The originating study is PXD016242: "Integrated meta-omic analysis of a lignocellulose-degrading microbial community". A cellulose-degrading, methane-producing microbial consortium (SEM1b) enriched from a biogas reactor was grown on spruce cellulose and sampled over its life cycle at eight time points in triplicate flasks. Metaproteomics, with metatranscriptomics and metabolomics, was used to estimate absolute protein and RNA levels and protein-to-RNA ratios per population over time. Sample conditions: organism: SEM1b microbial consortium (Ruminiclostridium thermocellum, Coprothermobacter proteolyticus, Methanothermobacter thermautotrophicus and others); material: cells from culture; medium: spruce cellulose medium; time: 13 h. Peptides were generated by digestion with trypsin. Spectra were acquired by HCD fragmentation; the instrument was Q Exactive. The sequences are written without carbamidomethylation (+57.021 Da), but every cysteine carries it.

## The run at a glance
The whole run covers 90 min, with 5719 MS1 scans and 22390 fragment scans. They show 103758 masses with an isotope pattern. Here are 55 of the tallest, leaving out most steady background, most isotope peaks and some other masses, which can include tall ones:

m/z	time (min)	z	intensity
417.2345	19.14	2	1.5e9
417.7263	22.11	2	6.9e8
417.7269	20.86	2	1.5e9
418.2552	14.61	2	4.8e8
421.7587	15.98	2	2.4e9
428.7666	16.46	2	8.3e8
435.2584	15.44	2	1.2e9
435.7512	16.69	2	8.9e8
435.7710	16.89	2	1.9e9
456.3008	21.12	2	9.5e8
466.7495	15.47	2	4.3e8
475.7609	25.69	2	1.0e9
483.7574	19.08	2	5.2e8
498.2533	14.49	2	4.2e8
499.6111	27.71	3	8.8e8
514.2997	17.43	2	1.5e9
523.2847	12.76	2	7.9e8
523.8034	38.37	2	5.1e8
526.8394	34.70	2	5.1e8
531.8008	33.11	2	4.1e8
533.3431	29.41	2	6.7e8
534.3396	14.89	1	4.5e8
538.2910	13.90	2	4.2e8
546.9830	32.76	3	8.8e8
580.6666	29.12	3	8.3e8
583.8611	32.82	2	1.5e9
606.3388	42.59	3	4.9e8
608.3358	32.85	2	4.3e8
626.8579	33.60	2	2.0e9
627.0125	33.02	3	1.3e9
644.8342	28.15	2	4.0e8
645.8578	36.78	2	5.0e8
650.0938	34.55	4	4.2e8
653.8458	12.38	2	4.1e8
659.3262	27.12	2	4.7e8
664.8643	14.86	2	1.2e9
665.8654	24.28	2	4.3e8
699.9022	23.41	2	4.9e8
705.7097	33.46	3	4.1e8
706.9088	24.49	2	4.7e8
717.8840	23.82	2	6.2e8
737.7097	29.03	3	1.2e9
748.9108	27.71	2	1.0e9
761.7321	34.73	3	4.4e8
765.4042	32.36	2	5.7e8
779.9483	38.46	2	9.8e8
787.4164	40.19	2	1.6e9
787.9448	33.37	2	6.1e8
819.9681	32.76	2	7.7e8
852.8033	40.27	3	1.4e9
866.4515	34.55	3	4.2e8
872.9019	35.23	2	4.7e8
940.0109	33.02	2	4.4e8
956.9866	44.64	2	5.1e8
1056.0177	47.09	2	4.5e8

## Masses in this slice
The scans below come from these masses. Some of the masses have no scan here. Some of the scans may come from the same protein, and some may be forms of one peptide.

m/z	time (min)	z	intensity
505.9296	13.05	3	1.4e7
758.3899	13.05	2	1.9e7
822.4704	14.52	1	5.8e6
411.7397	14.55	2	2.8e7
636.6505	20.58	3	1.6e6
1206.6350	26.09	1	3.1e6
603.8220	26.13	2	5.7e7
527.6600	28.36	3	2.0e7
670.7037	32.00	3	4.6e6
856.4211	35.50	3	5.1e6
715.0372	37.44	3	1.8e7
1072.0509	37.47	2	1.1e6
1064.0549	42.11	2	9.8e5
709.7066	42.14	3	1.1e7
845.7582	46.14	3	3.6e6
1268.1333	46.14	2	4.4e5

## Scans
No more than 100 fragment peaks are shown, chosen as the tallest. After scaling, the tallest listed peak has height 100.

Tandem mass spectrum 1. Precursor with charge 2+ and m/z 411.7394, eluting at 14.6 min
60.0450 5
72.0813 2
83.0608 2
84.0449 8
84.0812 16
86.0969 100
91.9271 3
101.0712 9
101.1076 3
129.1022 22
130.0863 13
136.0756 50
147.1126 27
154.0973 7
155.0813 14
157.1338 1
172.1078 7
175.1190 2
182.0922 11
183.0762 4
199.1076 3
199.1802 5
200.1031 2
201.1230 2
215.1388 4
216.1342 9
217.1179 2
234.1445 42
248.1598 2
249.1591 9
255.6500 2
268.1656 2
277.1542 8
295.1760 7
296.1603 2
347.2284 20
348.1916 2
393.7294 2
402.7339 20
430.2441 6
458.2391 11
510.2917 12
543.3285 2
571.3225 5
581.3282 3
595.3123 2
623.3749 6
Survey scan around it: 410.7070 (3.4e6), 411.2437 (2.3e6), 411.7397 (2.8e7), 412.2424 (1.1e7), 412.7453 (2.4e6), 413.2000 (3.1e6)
Peak labels: 147.1126 is y1+; 234.1445 is y2+; 347.2284 is y3+; 510.2917 is y4+; 255.6500 is y4++; 623.3749 is y5+; 200.1031 is b2+; 129.1022 is y1-H2O+; 130.0863 is y1-NH3+; 216.1342 is y2-H2O+; 217.1179 is y2-NH3+; 182.0922 is b2-H2O+; 183.0762 is b2-NH3+; 295.1760 is b3-H2O+; 296.1603 is b3-NH3+; 458.2391 is b4-H2O+; 571.3225 is b5-H2O+; 101.0712 is a1+; 172.1078 is a2+; 402.7339 is prec-H2O++; 201.1230 is internal LS; 249.1591 is internal LY-CO; 277.1542 is internal LY; 348.1916 is internal ALY; 60.0450 is imm. S; 84.0449 is imm. Q-NH3; 84.0812 is imm. K-NH3; 86.0969 is imm. L/I; 101.1076 is imm. K; 136.0756 is imm. Y
Peptide: QALYLSK (99%)
Source protein: Cell division protein FtsZ (ftsZ, A3DCK4, Acetivibrio thermocellus)

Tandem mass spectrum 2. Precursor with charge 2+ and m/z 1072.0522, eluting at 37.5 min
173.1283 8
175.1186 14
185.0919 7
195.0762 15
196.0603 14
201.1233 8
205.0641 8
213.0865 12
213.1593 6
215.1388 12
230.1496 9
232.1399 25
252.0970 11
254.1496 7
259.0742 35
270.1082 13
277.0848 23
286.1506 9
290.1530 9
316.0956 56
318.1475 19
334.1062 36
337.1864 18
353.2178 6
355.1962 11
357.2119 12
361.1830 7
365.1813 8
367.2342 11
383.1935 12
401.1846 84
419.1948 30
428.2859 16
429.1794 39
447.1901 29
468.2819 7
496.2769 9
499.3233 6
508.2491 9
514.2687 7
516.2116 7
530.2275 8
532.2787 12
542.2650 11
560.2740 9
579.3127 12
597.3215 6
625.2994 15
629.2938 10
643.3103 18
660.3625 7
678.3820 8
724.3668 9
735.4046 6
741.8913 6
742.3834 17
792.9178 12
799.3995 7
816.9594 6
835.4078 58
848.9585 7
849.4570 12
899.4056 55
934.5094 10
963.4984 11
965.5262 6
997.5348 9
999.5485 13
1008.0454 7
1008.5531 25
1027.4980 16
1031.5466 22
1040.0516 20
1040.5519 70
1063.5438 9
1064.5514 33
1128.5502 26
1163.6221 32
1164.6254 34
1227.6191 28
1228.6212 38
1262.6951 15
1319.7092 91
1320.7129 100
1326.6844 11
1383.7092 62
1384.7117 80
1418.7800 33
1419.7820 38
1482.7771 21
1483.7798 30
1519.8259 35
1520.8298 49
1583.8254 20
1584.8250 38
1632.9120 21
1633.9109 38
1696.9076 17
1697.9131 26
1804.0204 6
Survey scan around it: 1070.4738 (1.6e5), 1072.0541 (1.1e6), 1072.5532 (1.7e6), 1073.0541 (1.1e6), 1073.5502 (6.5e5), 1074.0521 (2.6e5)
Peak labels: 175.1186 is y1+; 232.1399 is y2+; 361.1830 is y3+; 508.2491 is y4+; 899.4056 is y7+; 1027.4980 is y8+; 1128.5502 is y9+; 1227.6191 is y10+; 1326.6844 is y11+; 1383.7092 is y12+; 1482.7771 is y13+; 741.8913 is y13++; 1583.8254 is y14+; 1696.9076 is y15+; 848.9585 is y15++; 277.0848 is b2+; 334.1062 is b3+; 447.1901 is b4+; 560.2740 is b5+; 835.4078 is y7-CH4SO+; 963.4984 is y8-CH4SO+; 1064.5514 is y9-CH4SO+; 1163.6221 is y10-CH4SO+; 1262.6951 is y11-CH4SO+; 1319.7092 is y12-CH4SO+; 1418.7800 is y13-CH4SO+; 1519.8259 is y14-CH4SO+; 1632.9120 is y15-CH4SO+; 816.9594 is y15-CH4SO++; 213.0865 is b2-CH4SO+; 259.0742 is b2-H2O+; 270.1082 is b3-CH4SO+; 316.0956 is b3-H2O+; 383.1935 is b4-CH4SO+; 429.1794 is b4-H2O+; 496.2769 is b5-CH4SO+; 542.2650 is b5-H2O+; 597.3215 is b6-CH4SO+; 643.3103 is b6-H2O+; 742.3834 is b7-H2O+; 799.3995 is b8-H2O+; 997.5348 is b10-H2O+; 419.1948 is a4+; 532.2787 is a5+; 1040.0516 is prec-CH4SO++; 1063.5438 is prec-NH3++; 318.1475 is internal M[Oxidation]GI; 357.2119 is internal TVGV; 428.2859 is internal VVTK; 849.4570 is y15++ iso1; 1164.6254 is y10-CH4SO+ iso1; 1228.6212 is y10+ iso1; 1320.7129 is y12-CH4SO+ iso1; 1384.7117 is y12+ iso1; 1419.7820 is y13-CH4SO+ iso1; 1483.7798 is y13+ iso1; 1520.8298 is y14-CH4SO+ iso1; 1584.8250 is y14+ iso1; 1633.9109 is y15-CH4SO+ iso1; 1697.9131 is y15+ iso1
Peptide: EM[Oxidation]GILTVGVVTKPFM[Oxidation]FEGR (99%)
Source protein: Cell division protein FtsZ (ftsZ, A3DCK4, Acetivibrio thermocellus)

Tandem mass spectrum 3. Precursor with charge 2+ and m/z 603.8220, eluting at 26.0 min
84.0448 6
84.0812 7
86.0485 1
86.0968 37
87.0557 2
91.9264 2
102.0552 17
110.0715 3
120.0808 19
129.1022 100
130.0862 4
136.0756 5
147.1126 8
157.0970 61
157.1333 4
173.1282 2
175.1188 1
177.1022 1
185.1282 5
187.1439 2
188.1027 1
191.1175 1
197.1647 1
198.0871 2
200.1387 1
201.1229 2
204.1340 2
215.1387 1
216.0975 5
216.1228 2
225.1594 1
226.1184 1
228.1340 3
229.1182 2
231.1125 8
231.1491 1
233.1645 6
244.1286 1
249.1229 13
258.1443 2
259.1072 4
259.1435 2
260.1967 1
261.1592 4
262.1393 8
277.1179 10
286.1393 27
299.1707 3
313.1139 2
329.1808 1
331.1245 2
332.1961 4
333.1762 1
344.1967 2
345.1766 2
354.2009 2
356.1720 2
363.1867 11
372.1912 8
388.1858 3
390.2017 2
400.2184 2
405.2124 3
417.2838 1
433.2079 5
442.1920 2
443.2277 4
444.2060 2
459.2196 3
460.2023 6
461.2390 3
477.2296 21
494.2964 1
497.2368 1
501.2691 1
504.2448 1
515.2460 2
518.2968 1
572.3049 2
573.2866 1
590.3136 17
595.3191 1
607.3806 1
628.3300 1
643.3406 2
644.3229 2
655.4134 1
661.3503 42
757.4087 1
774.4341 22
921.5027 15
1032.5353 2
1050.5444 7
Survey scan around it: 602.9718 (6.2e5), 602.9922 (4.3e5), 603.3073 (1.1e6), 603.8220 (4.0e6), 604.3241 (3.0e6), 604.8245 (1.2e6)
Peak labels: 147.1126 is y1+; 262.1393 is y2+; 363.1867 is y3+; 477.2296 is y4+; 590.3136 is y5+; 661.3503 is y6+; 774.4341 is y7+; 921.5027 is y8+; 1050.5444 is y9+; 157.0970 is b2+; 286.1393 is b3+; 433.2079 is b4+; 130.0862 is y1-NH3+; 244.1286 is y2-H2O+; 345.1766 is y3-H2O+; 459.2196 is y4-H2O+; 460.2023 is y4-NH3+; 572.3049 is y5-H2O+; 573.2866 is y5-NH3+; 643.3406 is y6-H2O+; 644.3229 is y6-NH3+; 757.4087 is y7-NH3+; 1032.5353 is y9-H2O+; 129.1022 is a2+; 258.1443 is a3+; 405.2124 is a4+; 157.1333 is internal IA-CO; 185.1282 is internal IA; 188.1027 is internal NT-CO; 198.0871 is internal NT-H2O; 200.1387 is internal IN-CO; 201.1229 is internal VE-CO; 216.0975 is internal NT; 228.1340 is internal IN; 229.1182 is internal VE; 233.1645 is internal FI-CO; 249.1229 is internal EF-CO; 259.1072 is internal EF-H2O; 261.1592 is internal FI; 277.1179 is internal EF; 299.1707 is internal AIN; 313.1139 is internal NTD-H2O; 329.1808 is internal INT; 331.1245 is internal NTD; 332.1961 is internal FIA; 372.1912 is internal EFI-H2O; 390.2017 is internal EFI; 400.2184 is internal AINT; 444.2060 is internal INTD; 461.2390 is internal EFIA; 84.0448 is imm. E-H2O; 84.0812 is imm. K-NH3; 86.0968 is imm. L/I; 87.0557 is imm. N; 102.0552 is imm. E; 120.0808 is imm. F
Peptide: GVEFIAINTDK (99%)
Source protein: Cell division protein FtsZ (ftsZ, A3DCK4, Acetivibrio thermocellus)

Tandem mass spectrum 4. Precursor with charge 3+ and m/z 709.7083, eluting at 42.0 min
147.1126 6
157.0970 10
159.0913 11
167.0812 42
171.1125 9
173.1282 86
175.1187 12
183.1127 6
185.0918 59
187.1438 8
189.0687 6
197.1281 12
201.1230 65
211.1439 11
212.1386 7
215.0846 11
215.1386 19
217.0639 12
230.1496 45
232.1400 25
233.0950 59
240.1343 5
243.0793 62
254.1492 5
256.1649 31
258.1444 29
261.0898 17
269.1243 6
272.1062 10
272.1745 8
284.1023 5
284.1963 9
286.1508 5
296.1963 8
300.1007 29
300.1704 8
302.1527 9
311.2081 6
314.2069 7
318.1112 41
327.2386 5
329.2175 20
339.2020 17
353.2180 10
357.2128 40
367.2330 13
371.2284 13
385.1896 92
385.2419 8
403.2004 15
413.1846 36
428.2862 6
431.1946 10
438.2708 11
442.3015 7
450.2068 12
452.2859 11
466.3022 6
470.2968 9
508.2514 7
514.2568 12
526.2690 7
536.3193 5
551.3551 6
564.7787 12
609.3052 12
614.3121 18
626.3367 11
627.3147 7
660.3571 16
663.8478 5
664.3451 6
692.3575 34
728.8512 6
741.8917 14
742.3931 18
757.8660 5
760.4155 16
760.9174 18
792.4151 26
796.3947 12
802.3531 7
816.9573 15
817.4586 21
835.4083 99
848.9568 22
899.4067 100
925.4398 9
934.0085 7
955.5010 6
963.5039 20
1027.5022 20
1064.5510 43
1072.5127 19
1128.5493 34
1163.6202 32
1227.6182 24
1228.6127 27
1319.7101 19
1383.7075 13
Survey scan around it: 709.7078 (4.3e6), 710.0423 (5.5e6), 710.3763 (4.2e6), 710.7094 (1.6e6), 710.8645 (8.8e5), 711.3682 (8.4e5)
Against scan 2, this peptide measures about 15.99 Da lighter. Recurring here: scan 2's y4+, y7+, y8+, y9+, y10+, y12+, y13++ and y15++. Shifted by that mass: scan 2's b3+ to 318.1112, b4+ to 431.1946.
Peak labels: 175.1187 is y1+; 232.1400 is y2+; 508.2514 is y4+; 802.3531 is y6+; 899.4067 is y7+; 450.2068 is y7++; 1027.5022 is y8+; 514.2568 is y8++; 1128.5493 is y9+; 564.7787 is y9++; 1227.6182 is y10+; 614.3121 is y10++; 663.8478 is y11++; 1383.7075 is y12+; 692.3575 is y12++; 741.8917 is y13++; 792.4151 is y14++; 848.9568 is y15++; 934.0085 is y17++; 261.0898 is b2+; 318.1112 is b3+; 431.1946 is b4+; 835.4083 is y7-CH4SO+; 963.5039 is y8-CH4SO+; 1064.5510 is y9-CH4SO+; 1163.6202 is y10-CH4SO+; 1319.7101 is y12-CH4SO+; 660.3571 is y12-CH4SO++; 760.4155 is y14-CH4SO++; 816.9573 is y15-CH4SO++; 243.0793 is b2-H2O+; 300.1007 is b3-H2O+; 413.1846 is b4-H2O+; 526.2690 is b5-H2O+; 627.3147 is b6-H2O+; 233.0950 is a2+; 403.2004 is a4+; 240.1343 is internal TVG-H2O; 256.1649 is internal VGV; 258.1444 is internal TVG; 284.1963 is internal GIL; 296.1963 is internal LTV-H2O; 302.1527 is internal MGI; 311.2081 is internal VTK-H2O; 314.2069 is internal LTV; 329.2175 is internal VTK; 357.2128 is internal TVGV; 371.2284 is internal LTVG; 385.2419 is internal GILT; 428.2862 is internal VVTK; 664.3451 is y11++ iso1; 742.3931 is y13++ iso1; 760.9174 is y14-CH4SO++ iso1; 817.4586 is y15-CH4SO++ iso1; 1228.6127 is y10+ iso1
Peptide: EMGILTVGVVTKPFM[Oxidation]FEGR (90%)
Source protein: Cell division protein FtsZ (ftsZ, A3DCK4, Acetivibrio thermocellus)

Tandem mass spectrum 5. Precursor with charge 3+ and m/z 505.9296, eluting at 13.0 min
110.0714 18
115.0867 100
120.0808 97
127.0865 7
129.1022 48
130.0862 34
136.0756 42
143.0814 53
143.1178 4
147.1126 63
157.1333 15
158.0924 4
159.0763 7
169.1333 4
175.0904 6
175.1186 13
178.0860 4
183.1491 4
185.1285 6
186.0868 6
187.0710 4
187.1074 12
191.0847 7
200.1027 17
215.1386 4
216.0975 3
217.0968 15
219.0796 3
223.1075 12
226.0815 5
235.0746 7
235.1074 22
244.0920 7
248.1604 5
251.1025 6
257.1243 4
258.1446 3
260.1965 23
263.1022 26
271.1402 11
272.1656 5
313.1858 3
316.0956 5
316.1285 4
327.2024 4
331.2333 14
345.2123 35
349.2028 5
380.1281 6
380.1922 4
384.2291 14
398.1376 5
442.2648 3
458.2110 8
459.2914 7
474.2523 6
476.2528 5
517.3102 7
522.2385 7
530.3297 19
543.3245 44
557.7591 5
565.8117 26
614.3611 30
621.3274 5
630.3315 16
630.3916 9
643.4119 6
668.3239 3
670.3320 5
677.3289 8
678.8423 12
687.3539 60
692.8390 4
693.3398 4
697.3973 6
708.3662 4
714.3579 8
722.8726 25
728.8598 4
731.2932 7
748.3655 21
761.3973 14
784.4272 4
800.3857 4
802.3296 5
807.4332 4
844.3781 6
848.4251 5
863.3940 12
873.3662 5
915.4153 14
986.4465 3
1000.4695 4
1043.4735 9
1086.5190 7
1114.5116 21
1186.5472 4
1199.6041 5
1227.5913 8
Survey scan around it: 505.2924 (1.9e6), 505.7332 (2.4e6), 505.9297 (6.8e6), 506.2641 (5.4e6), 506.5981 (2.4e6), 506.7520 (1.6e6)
Peak labels: 147.1126 is y1+; 260.1965 is y2+; 331.2333 is y3+; 459.2914 is y4+; 530.3297 is y5+; 643.4119 is y6+; 565.8117 is y10++; 630.3315 is y11++; 687.3539 is y12++; 722.8726 is y13++; 143.0814 is b2+; 257.1243 is b3+; 873.3662 is b8+; 986.4465 is b9+; 129.1022 is y1-H2O+; 130.0862 is y1-NH3+; 442.2648 is y4-NH3+; 621.3274 is y11-H2O++; 678.8423 is y12-NH3++; 714.3579 is y13-NH3++; 115.0867 is a2+; 271.1402 is internal AQA; 313.1858 is internal IAQ
Peptide: AANESRDEIAQAIK (99%)
Source protein: Cell division protein FtsZ (ftsZ, A3DCK4, Acetivibrio thermocellus)
Likely also present: YSM[Oxidation]APTAVR (2+), giving 175.1186 is y1+; 251.1025 is b2+; 398.1376 is b3+; 543.3245 is y5+; 614.3611 is y6+; 761.3973 is y7+; 848.4251 is y8+

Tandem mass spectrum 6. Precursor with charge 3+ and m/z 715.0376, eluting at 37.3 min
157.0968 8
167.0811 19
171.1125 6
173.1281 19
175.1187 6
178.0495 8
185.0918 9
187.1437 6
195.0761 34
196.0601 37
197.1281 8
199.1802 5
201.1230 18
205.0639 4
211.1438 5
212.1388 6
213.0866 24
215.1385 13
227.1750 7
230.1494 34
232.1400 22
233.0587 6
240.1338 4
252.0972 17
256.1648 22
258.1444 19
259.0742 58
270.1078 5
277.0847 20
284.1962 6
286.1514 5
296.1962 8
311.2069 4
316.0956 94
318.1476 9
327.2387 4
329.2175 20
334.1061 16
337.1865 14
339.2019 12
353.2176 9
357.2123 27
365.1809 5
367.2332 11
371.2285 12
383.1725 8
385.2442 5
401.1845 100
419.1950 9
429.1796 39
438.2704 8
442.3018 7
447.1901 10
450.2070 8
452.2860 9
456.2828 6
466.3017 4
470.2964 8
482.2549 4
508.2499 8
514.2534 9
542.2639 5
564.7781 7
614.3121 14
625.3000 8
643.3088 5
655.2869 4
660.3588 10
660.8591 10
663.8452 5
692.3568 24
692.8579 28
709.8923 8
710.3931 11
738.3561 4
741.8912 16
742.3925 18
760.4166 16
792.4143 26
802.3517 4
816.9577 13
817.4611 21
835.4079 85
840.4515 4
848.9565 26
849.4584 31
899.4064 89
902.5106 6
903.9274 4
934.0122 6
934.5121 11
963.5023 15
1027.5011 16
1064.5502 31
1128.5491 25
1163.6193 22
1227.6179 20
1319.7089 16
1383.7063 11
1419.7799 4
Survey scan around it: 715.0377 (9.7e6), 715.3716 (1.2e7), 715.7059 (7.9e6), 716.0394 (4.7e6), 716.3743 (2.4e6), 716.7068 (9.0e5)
Same neutral mass as scan 2, at another charge and at about the same time. The peaks in common include scan 2's y4+, y7+, y8+, y9+, y10+, y12+, y13++ and y15++.
Peak labels: 175.1187 is y1+; 232.1400 is y2+; 508.2499 is y4+; 655.2869 is y5+; 802.3517 is y6+; 899.4064 is y7+; 450.2070 is y7++; 1027.5011 is y8+; 514.2534 is y8++; 1128.5491 is y9+; 564.7781 is y9++; 1227.6179 is y10+; 614.3121 is y10++; 663.8452 is y11++; 1383.7063 is y12+; 692.3568 is y12++; 741.8912 is y13++; 792.4143 is y14++; 848.9565 is y15++; 934.0122 is y17++; 277.0847 is b2+; 334.1061 is b3+; 447.1901 is b4+; 738.3561 is y6-CH4SO+; 835.4079 is y7-CH4SO+; 963.5023 is y8-CH4SO+; 482.2549 is y8-CH4SO++; 1064.5502 is y9-CH4SO+; 1163.6193 is y10-CH4SO+; 1319.7089 is y12-CH4SO+; 660.3588 is y12-CH4SO++; 709.8923 is y13-CH4SO++; 760.4166 is y14-CH4SO++; 816.9577 is y15-CH4SO++; 840.4515 is y15-NH3++; 213.0866 is b2-CH4SO+; 259.0742 is b2-H2O+; 270.1078 is b3-CH4SO+; 316.0956 is b3-H2O+; 429.1796 is b4-H2O+; 542.2639 is b5-H2O+; 643.3088 is b6-H2O+; 419.1950 is a4+; 240.1338 is internal TVG-H2O; 256.1648 is internal VGV; 258.1444 is internal TVG; 284.1962 is internal GIL; 311.2069 is internal VTK-H2O; 318.1476 is internal M[Oxidation]GI; 329.2175 is internal VTK; 357.2123 is internal TVGV; 371.2285 is internal LTVG; 385.2442 is internal GILT; 660.8591 is y12-CH4SO++ iso1; 692.8579 is y12++ iso1; 710.3931 is y13-CH4SO++ iso1; 742.3925 is y13++ iso1; 817.4611 is y15-CH4SO++ iso1; 849.4584 is y15++ iso1; 934.5121 is y17++ iso1
Peptide: EM[Oxidation]GILTVGVVTKPFM[Oxidation]FEGR (99%)
Source protein: Cell division protein FtsZ (ftsZ, A3DCK4, Acetivibrio thermocellus)

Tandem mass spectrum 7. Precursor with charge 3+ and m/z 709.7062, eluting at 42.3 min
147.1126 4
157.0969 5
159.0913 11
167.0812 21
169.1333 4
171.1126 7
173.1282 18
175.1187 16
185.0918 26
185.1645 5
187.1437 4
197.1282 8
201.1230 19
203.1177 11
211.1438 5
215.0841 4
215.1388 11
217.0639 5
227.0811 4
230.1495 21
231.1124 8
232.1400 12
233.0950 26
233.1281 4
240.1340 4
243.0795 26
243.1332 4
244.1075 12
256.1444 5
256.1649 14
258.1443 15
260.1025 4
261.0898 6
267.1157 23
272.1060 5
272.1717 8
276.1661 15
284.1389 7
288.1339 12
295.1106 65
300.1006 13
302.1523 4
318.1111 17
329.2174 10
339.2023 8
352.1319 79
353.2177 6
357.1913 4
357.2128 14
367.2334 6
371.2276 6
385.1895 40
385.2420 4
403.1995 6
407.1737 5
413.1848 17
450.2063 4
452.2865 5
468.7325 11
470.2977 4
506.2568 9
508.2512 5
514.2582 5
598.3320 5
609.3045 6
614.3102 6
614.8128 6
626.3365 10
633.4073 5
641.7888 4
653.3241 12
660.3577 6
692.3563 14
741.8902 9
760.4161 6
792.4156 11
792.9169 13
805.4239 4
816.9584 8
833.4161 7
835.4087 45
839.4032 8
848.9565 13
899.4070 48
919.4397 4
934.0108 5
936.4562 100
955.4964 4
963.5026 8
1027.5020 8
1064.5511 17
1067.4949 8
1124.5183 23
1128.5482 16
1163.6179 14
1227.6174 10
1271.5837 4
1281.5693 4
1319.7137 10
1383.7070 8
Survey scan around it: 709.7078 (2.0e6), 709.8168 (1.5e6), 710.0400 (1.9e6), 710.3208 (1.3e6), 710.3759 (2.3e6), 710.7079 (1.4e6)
The same precursor as scan 4 and at about the same time. Shared peaks include scan 4's y10+, y10++, y12+, y12++, y13++, y14++, y15++ and y17++.
Peak labels: 175.1187 is y1+; 232.1400 is y2+; 508.2512 is y4+; 899.4070 is y7+; 450.2063 is y7++; 1027.5020 is y8+; 514.2582 is y8++; 1128.5482 is y9+; 1227.6174 is y10+; 614.3102 is y10++; 1383.7070 is y12+; 692.3563 is y12++; 741.8902 is y13++; 792.4156 is y14++; 848.9565 is y15++; 934.0108 is y17++; 261.0898 is b2+; 318.1111 is b3+; 835.4087 is y7-CH4SO+; 963.5026 is y8-CH4SO+; 1064.5511 is y9-CH4SO+; 1163.6179 is y10-CH4SO+; 1319.7137 is y12-CH4SO+; 660.3577 is y12-CH4SO++; 760.4161 is y14-CH4SO++; 816.9584 is y15-CH4SO++; 243.0795 is b2-H2O+; 300.1006 is b3-H2O+; 413.1848 is b4-H2O+; 233.0950 is a2+; 240.1340 is internal TVG-H2O; 256.1649 is internal VGV; 258.1443 is internal TVG; 302.1523 is internal MGI; 329.2174 is internal VTK; 357.2128 is internal TVGV; 371.2276 is internal LTVG; 385.2420 is internal GILT; 614.8128 is y10++ iso1; 792.9169 is y14++ iso1
Peptide: EMGILTVGVVTKPFM[Oxidation]FEGR (99%)
Source protein: Cell division protein FtsZ (ftsZ, A3DCK4, Acetivibrio thermocellus)
Likely also present: M[Oxidation]FGMPWFTETR (2+), giving 276.1661 is y2+; 295.1106 is b2+; 352.1319 is b3+; 506.2568 is y4+; 653.3241 is y5+; 839.4032 is y6+; 936.4562 is y7+; 1067.4949 is y8+; 1124.5183 is y9+; 1271.5837 is y10+

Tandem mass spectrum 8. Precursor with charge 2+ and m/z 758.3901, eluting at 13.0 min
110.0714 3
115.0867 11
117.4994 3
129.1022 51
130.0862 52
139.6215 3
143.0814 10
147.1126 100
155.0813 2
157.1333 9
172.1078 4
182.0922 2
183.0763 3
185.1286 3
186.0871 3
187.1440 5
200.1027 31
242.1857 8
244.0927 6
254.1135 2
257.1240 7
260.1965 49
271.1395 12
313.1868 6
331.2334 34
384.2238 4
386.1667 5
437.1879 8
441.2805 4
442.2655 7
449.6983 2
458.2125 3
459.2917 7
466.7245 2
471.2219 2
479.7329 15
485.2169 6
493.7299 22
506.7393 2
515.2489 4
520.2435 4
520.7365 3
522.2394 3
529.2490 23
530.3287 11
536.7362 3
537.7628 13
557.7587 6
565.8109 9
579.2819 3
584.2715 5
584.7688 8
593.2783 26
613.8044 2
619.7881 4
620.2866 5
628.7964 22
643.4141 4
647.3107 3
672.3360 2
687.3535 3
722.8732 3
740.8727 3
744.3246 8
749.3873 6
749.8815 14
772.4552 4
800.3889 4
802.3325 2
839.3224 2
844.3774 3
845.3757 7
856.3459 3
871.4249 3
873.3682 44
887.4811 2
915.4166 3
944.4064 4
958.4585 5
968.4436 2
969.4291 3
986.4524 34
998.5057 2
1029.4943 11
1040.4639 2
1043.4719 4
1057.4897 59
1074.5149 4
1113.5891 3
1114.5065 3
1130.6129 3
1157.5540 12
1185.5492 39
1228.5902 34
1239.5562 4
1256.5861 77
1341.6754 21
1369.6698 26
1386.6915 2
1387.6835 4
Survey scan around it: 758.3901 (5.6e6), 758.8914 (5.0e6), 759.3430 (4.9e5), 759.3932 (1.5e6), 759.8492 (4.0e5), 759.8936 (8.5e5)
Same neutral mass as scan 5, at another charge and at about the same time. Shared peaks include that scan's y2+, y3+, y4+, y5+, y6+, y10++, y12++ and y13++.
Peak labels: 147.1126 is y1+; 260.1965 is y2+; 331.2334 is y3+; 459.2917 is y4+; 530.3287 is y5+; 643.4141 is y6+; 772.4552 is y7+; 887.4811 is y8+; 1130.6129 is y10+; 565.8109 is y10++; 687.3535 is y12++; 722.8732 is y13++; 143.0814 is b2+; 257.1240 is b3+; 386.1667 is b4+; 744.3246 is b7+; 873.3682 is b8+; 437.1879 is b8++; 986.4524 is b9+; 493.7299 is b9++; 1057.4897 is b10+; 529.2490 is b10++; 1185.5492 is b11+; 593.2783 is b11++; 1256.5861 is b12+; 628.7964 is b12++; 1369.6698 is b13+; 129.1022 is y1-H2O+; 130.0862 is y1-NH3+; 242.1857 is y2-H2O+; 441.2805 is y4-H2O+; 442.2655 is y4-NH3+; 1113.5891 is y10-NH3+; 856.3459 is b8-NH3+; 968.4436 is b9-H2O+; 969.4291 is b9-NH3+; 485.2169 is b9-NH3++; 1040.4639 is b10-NH3+; 520.2435 is b10-H2O++; 520.7365 is b10-NH3++; 584.2715 is b11-H2O++; 584.7688 is b11-NH3++; 1239.5562 is b12-NH3+; 619.7881 is b12-H2O++; 620.2866 is b12-NH3++; 115.0867 is a2+; 845.3757 is a8+; 958.4585 is a9+; 1029.4943 is a10+; 1157.5540 is a11+; 1228.5902 is a12+; 1341.6754 is a13+; 749.3873 is prec-H2O++; 749.8815 is prec-NH3++; 157.1333 is internal IA-CO; 172.1078 is internal AQ-CO; 185.1286 is internal IA; 186.0871 is internal AN; 200.1027 is internal AQ; 244.0927 is internal NE; 271.1395 is internal AQA; 313.1868 is internal IAQ; 384.2238 is internal IAQA
Peptide: AANESRDEIAQAIK (99%)
Source protein: Cell division protein FtsZ (ftsZ, A3DCK4, Acetivibrio thermocellus)

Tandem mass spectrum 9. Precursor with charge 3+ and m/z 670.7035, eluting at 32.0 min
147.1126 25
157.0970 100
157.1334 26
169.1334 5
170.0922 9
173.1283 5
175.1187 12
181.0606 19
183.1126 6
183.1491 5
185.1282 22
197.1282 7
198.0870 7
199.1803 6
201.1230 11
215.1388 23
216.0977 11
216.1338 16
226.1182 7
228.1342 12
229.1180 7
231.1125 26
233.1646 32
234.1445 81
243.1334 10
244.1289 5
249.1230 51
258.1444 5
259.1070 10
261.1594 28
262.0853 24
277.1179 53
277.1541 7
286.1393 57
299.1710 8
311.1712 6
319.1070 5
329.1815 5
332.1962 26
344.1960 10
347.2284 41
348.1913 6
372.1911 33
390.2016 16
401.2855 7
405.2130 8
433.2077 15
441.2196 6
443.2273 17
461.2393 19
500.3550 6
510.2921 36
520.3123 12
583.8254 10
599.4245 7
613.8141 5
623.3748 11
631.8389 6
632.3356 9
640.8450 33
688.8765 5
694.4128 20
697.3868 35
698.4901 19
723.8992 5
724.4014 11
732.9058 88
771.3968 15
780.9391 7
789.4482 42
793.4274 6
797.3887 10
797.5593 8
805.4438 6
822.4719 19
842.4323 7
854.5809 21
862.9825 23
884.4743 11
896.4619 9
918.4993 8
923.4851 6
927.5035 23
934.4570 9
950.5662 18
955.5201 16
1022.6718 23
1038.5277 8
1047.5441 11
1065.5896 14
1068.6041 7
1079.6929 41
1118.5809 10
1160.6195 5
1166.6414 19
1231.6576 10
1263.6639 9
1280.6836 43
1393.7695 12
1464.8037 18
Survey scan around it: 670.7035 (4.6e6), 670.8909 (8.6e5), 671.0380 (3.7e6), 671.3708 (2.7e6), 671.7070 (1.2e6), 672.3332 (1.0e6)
Relative to scan 3, the neutral mass is about 803.46 Da heavier. Shared peaks include that scan's b2+, b3+, b4+ and y1+. Moved by the same mass: that scan's y2+ to 1065.5896 (y9+ here), y3+ to 1166.6414 (y10+ here), y4+ to 1280.6836 (y11+ here), y5+ to 1393.7695 (y12+ here), y6+ to 1464.8037 (y13+ here).
Peak labels: 147.1126 is y1+; 234.1445 is y2+; 347.2284 is y3+; 510.2921 is y4+; 623.3748 is y5+; 694.4128 is y6+; 822.4719 is y7+; 950.5662 is y8+; 1065.5896 is y9+; 1166.6414 is y10+; 583.8254 is y10++; 1280.6836 is y11+; 640.8450 is y11++; 1393.7695 is y12+; 697.3868 is y12++; 1464.8037 is y13+; 732.9058 is y13++; 789.4482 is y14++; 862.9825 is y15++; 927.5035 is y16++; 157.0970 is b2+; 286.1393 is b3+; 433.2077 is b4+; 216.1338 is y2-H2O+; 805.4438 is y7-NH3+; 1263.6639 is y11-NH3+; 631.8389 is y11-H2O++; 632.3356 is y11-NH3++; 688.8765 is y12-NH3++; 723.8992 is y13-H2O++; 780.9391 is y14-NH3++; 918.4993 is y16-H2O++; 923.4851 is b17-H2O++; 258.1444 is a3+; 405.2130 is a4+; 157.1334 is internal IA-CO; 173.1283 is internal LS-CO; 183.1126 is internal LS-H2O; 185.1282 is internal IA; 198.0870 is internal NT-H2O; 201.1230 is internal LS; 216.0977 is internal NT; 228.1342 is internal IN; 229.1180 is internal VE; 233.1646 is internal FI-CO; 244.1289 is internal DK; 249.1230 is internal EF-CO; 259.1070 is internal EF-H2O; 261.1594 is internal FI; 277.1179 is internal EF; 277.1541 is internal LY; 299.1710 is internal AIN; 311.1712 is internal INT-H2O; 329.1815 is internal INT; 332.1962 is internal FIA; 348.1913 is internal ALY; 372.1911 is internal EFI-H2O; 390.2016 is internal EFI; 443.2273 is internal DKQA; 461.2393 is internal EFIA
Peptide: GVEFIAINTDKQALYLSK (99%)
Source protein: Cell division protein FtsZ (ftsZ, A3DCK4, Acetivibrio thermocellus)

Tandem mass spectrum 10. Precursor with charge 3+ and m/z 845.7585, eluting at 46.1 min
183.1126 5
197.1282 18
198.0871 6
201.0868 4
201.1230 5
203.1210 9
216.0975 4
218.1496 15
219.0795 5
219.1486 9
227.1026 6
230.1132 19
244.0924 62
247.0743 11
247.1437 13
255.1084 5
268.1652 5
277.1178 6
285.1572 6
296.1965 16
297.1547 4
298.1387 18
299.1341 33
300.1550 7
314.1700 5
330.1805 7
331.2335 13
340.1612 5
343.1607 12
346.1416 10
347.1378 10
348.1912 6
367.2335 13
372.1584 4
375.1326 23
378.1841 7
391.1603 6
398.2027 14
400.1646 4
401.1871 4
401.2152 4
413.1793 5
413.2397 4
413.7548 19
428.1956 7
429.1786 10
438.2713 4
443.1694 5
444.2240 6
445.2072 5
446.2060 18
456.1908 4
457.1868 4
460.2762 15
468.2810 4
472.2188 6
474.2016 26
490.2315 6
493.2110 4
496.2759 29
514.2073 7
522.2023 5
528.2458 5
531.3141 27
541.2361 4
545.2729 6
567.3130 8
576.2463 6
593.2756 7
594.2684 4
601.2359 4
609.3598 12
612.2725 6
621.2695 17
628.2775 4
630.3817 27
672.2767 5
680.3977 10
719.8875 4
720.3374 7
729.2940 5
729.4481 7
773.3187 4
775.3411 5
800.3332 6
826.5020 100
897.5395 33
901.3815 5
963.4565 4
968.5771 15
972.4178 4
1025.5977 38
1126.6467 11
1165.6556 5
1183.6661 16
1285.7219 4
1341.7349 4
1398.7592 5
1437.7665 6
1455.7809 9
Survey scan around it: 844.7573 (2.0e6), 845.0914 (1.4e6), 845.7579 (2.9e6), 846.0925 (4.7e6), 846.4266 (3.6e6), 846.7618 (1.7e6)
Peak labels: 218.1496 is y2+; 331.2335 is y3+; 460.2762 is y4+; 531.3141 is y5+; 630.3817 is y6+; 729.4481 is y7+; 826.5020 is y8+; 413.7548 is y8++; 897.5395 is y9+; 968.5771 is y10+; 1025.5977 is y11+; 1126.6467 is y12+; 1183.6661 is y13+; 1341.7349 is y15+; 1398.7592 is y16+; 1455.7809 is y17+; 244.0924 is b3+; 375.1326 is b4+; 474.2016 is b5+; 621.2695 is b6+; 720.3374 is b7+; 201.1230 is y2-NH3+; 1165.6556 is y13-H2O+; 1437.7665 is y17-H2O+; 456.1908 is b5-H2O+; 216.0975 is a3+; 347.1378 is a4+; 446.2060 is a5+; 593.2756 is a6+; 197.1282 is internal PV; 201.0868 is internal AE; 219.0795 is internal DM-CO; 219.1486 is internal VF-CO; 230.1132 is internal TAG; 247.0743 is internal DM; 247.1437 is internal VF; 268.1652 is internal APV; 296.1965 is internal PVV; 297.1547 is internal GAAP; 300.1550 is internal VAE; 314.1700 is internal AEI; 330.1805 is internal FVT-H2O; 346.1416 is internal DMV; 348.1912 is internal FVT; 367.2335 is internal APVV; 378.1841 is internal MVF; 413.2397 is internal VAEI; 493.2110 is internal DMVF; 496.2759 is internal PVVAE; 609.3598 is internal PVVAEI
Peptide: GADMVFVTAGMGGGTGTGAAPVVAEIAK (99%)
Source protein: Cell division protein FtsZ (ftsZ, A3DCK4, Acetivibrio thermocellus)

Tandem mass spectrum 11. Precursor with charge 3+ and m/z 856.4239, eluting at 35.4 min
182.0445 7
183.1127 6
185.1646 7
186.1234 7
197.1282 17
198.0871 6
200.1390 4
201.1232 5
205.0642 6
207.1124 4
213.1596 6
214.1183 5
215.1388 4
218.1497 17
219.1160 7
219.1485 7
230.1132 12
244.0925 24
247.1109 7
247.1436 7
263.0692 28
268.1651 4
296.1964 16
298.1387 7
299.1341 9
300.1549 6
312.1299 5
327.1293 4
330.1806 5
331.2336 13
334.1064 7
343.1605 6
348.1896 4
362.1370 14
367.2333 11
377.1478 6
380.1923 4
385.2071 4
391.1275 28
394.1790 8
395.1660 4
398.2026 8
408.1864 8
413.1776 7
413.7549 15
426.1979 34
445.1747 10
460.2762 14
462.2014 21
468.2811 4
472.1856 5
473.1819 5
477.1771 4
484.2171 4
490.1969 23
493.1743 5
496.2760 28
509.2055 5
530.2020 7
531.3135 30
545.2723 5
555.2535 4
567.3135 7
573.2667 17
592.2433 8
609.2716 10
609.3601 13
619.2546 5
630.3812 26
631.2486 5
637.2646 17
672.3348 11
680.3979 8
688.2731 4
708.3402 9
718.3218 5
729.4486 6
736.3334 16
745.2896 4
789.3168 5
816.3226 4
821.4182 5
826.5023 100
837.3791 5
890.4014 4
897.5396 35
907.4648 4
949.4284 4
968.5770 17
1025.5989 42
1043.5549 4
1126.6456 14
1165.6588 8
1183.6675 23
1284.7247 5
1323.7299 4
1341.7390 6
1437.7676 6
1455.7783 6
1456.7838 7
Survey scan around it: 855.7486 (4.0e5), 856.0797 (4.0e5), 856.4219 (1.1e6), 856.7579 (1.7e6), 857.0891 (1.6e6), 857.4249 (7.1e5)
Against scan 10, this peptide measures about 32.00 Da heavier. Recurring here: scan 10's y8++, y9+, y10+, y11+, y12+, y13+, y15+ and y17+.
Peak labels: 218.1497 is y2+; 331.2336 is y3+; 460.2762 is y4+; 531.3135 is y5+; 630.3812 is y6+; 729.4486 is y7+; 826.5023 is y8+; 413.7549 is y8++; 897.5396 is y9+; 968.5770 is y10+; 1025.5989 is y11+; 1126.6456 is y12+; 1183.6675 is y13+; 1284.7247 is y14+; 1341.7390 is y15+; 1455.7783 is y17+; 244.0925 is b3+; 391.1275 is b4+; 490.1969 is b5+; 637.2646 is b6+; 736.3334 is b7+; 837.3791 is b8+; 200.1390 is y2-H2O+; 201.1232 is y2-NH3+; 1165.6588 is y13-H2O+; 1323.7299 is y15-H2O+; 1437.7676 is y17-H2O+; 821.4182 is y19-H2O++; 907.4648 is y21-H2O++; 327.1293 is b4-CH4SO+; 426.1979 is b5-CH4SO+; 472.1856 is b5-H2O+; 573.2667 is b6-CH4SO+; 619.2546 is b6-H2O+; 672.3348 is b7-CH4SO+; 718.3218 is b7-H2O+; 890.4014 is b9-H2O+; 462.2014 is a5+; 609.2716 is a6+; 708.3402 is a7+; 197.1282 is internal PV; 205.0642 is internal GM[Oxidation]; 219.1160 is internal M[Oxidation]V-CO; 219.1485 is internal VF-CO; 230.1132 is internal TAG; 247.1109 is internal M[Oxidation]V; 247.1436 is internal VF; 263.0692 is internal DM[Oxidation]; 268.1651 is internal APV; 296.1964 is internal PVV; 300.1549 is internal VAE; 330.1806 is internal FVT-H2O; 334.1064 is internal ADM[Oxidation]; 348.1896 is internal FVT; 362.1370 is internal DM[Oxidation]V; 367.2333 is internal APVV; 377.1478 is internal TAGM[Oxidation]; 385.2071 is internal AEIA; 394.1790 is internal M[Oxidation]VF; 496.2760 is internal PVVAE; 509.2055 is internal DM[Oxidation]VF; 609.3601 is internal PVVAEI; 1456.7838 is y17+ iso1
Peptide: GADM[Oxidation]VFVTAGM[Oxidation]GGGTGTGAAPVVAEIAK (99%)
Source protein: Cell division protein FtsZ (ftsZ, A3DCK4, Acetivibrio thermocellus)

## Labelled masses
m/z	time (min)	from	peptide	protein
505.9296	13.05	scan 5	AANESRDEIAQAIK	ftsZ
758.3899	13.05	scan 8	AANESRDEIAQAIK	ftsZ
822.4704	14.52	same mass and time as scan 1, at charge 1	QALYLSK	ftsZ
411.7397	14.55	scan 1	QALYLSK	ftsZ
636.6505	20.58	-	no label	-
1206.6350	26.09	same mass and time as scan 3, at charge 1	GVEFIAINTDK	ftsZ
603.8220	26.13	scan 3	GVEFIAINTDK	ftsZ
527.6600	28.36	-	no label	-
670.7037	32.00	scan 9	GVEFIAINTDKQALYLSK	ftsZ
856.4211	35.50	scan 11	GADM[Oxidation]VFVTAGM[Oxidation]GGGTGTGAAPVVAEIAK	ftsZ
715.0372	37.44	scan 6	EM[Oxidation]GILTVGVVTKPFM[Oxidation]FEGR	ftsZ
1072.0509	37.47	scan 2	EM[Oxidation]GILTVGVVTKPFM[Oxidation]FEGR	ftsZ
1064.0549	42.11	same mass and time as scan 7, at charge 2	EMGILTVGVVTKPFM[Oxidation]FEGR	ftsZ
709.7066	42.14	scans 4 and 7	EMGILTVGVVTKPFM[Oxidation]FEGR	ftsZ
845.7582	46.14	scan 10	GADMVFVTAGMGGGTGTGAAPVVAEIAK	ftsZ
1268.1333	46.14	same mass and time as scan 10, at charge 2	GADMVFVTAGMGGGTGTGAAPVVAEIAK	ftsZ

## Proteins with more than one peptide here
- Scans 1, 2, 3, 4, 5, 6, 7, 8, 9, 10 and 11: 6 peptides of Cell division protein FtsZ (ftsZ, A3DCK4, Acetivibrio thermocellus). These scans cover residues 49-66 and 93-153 of its 376 residues.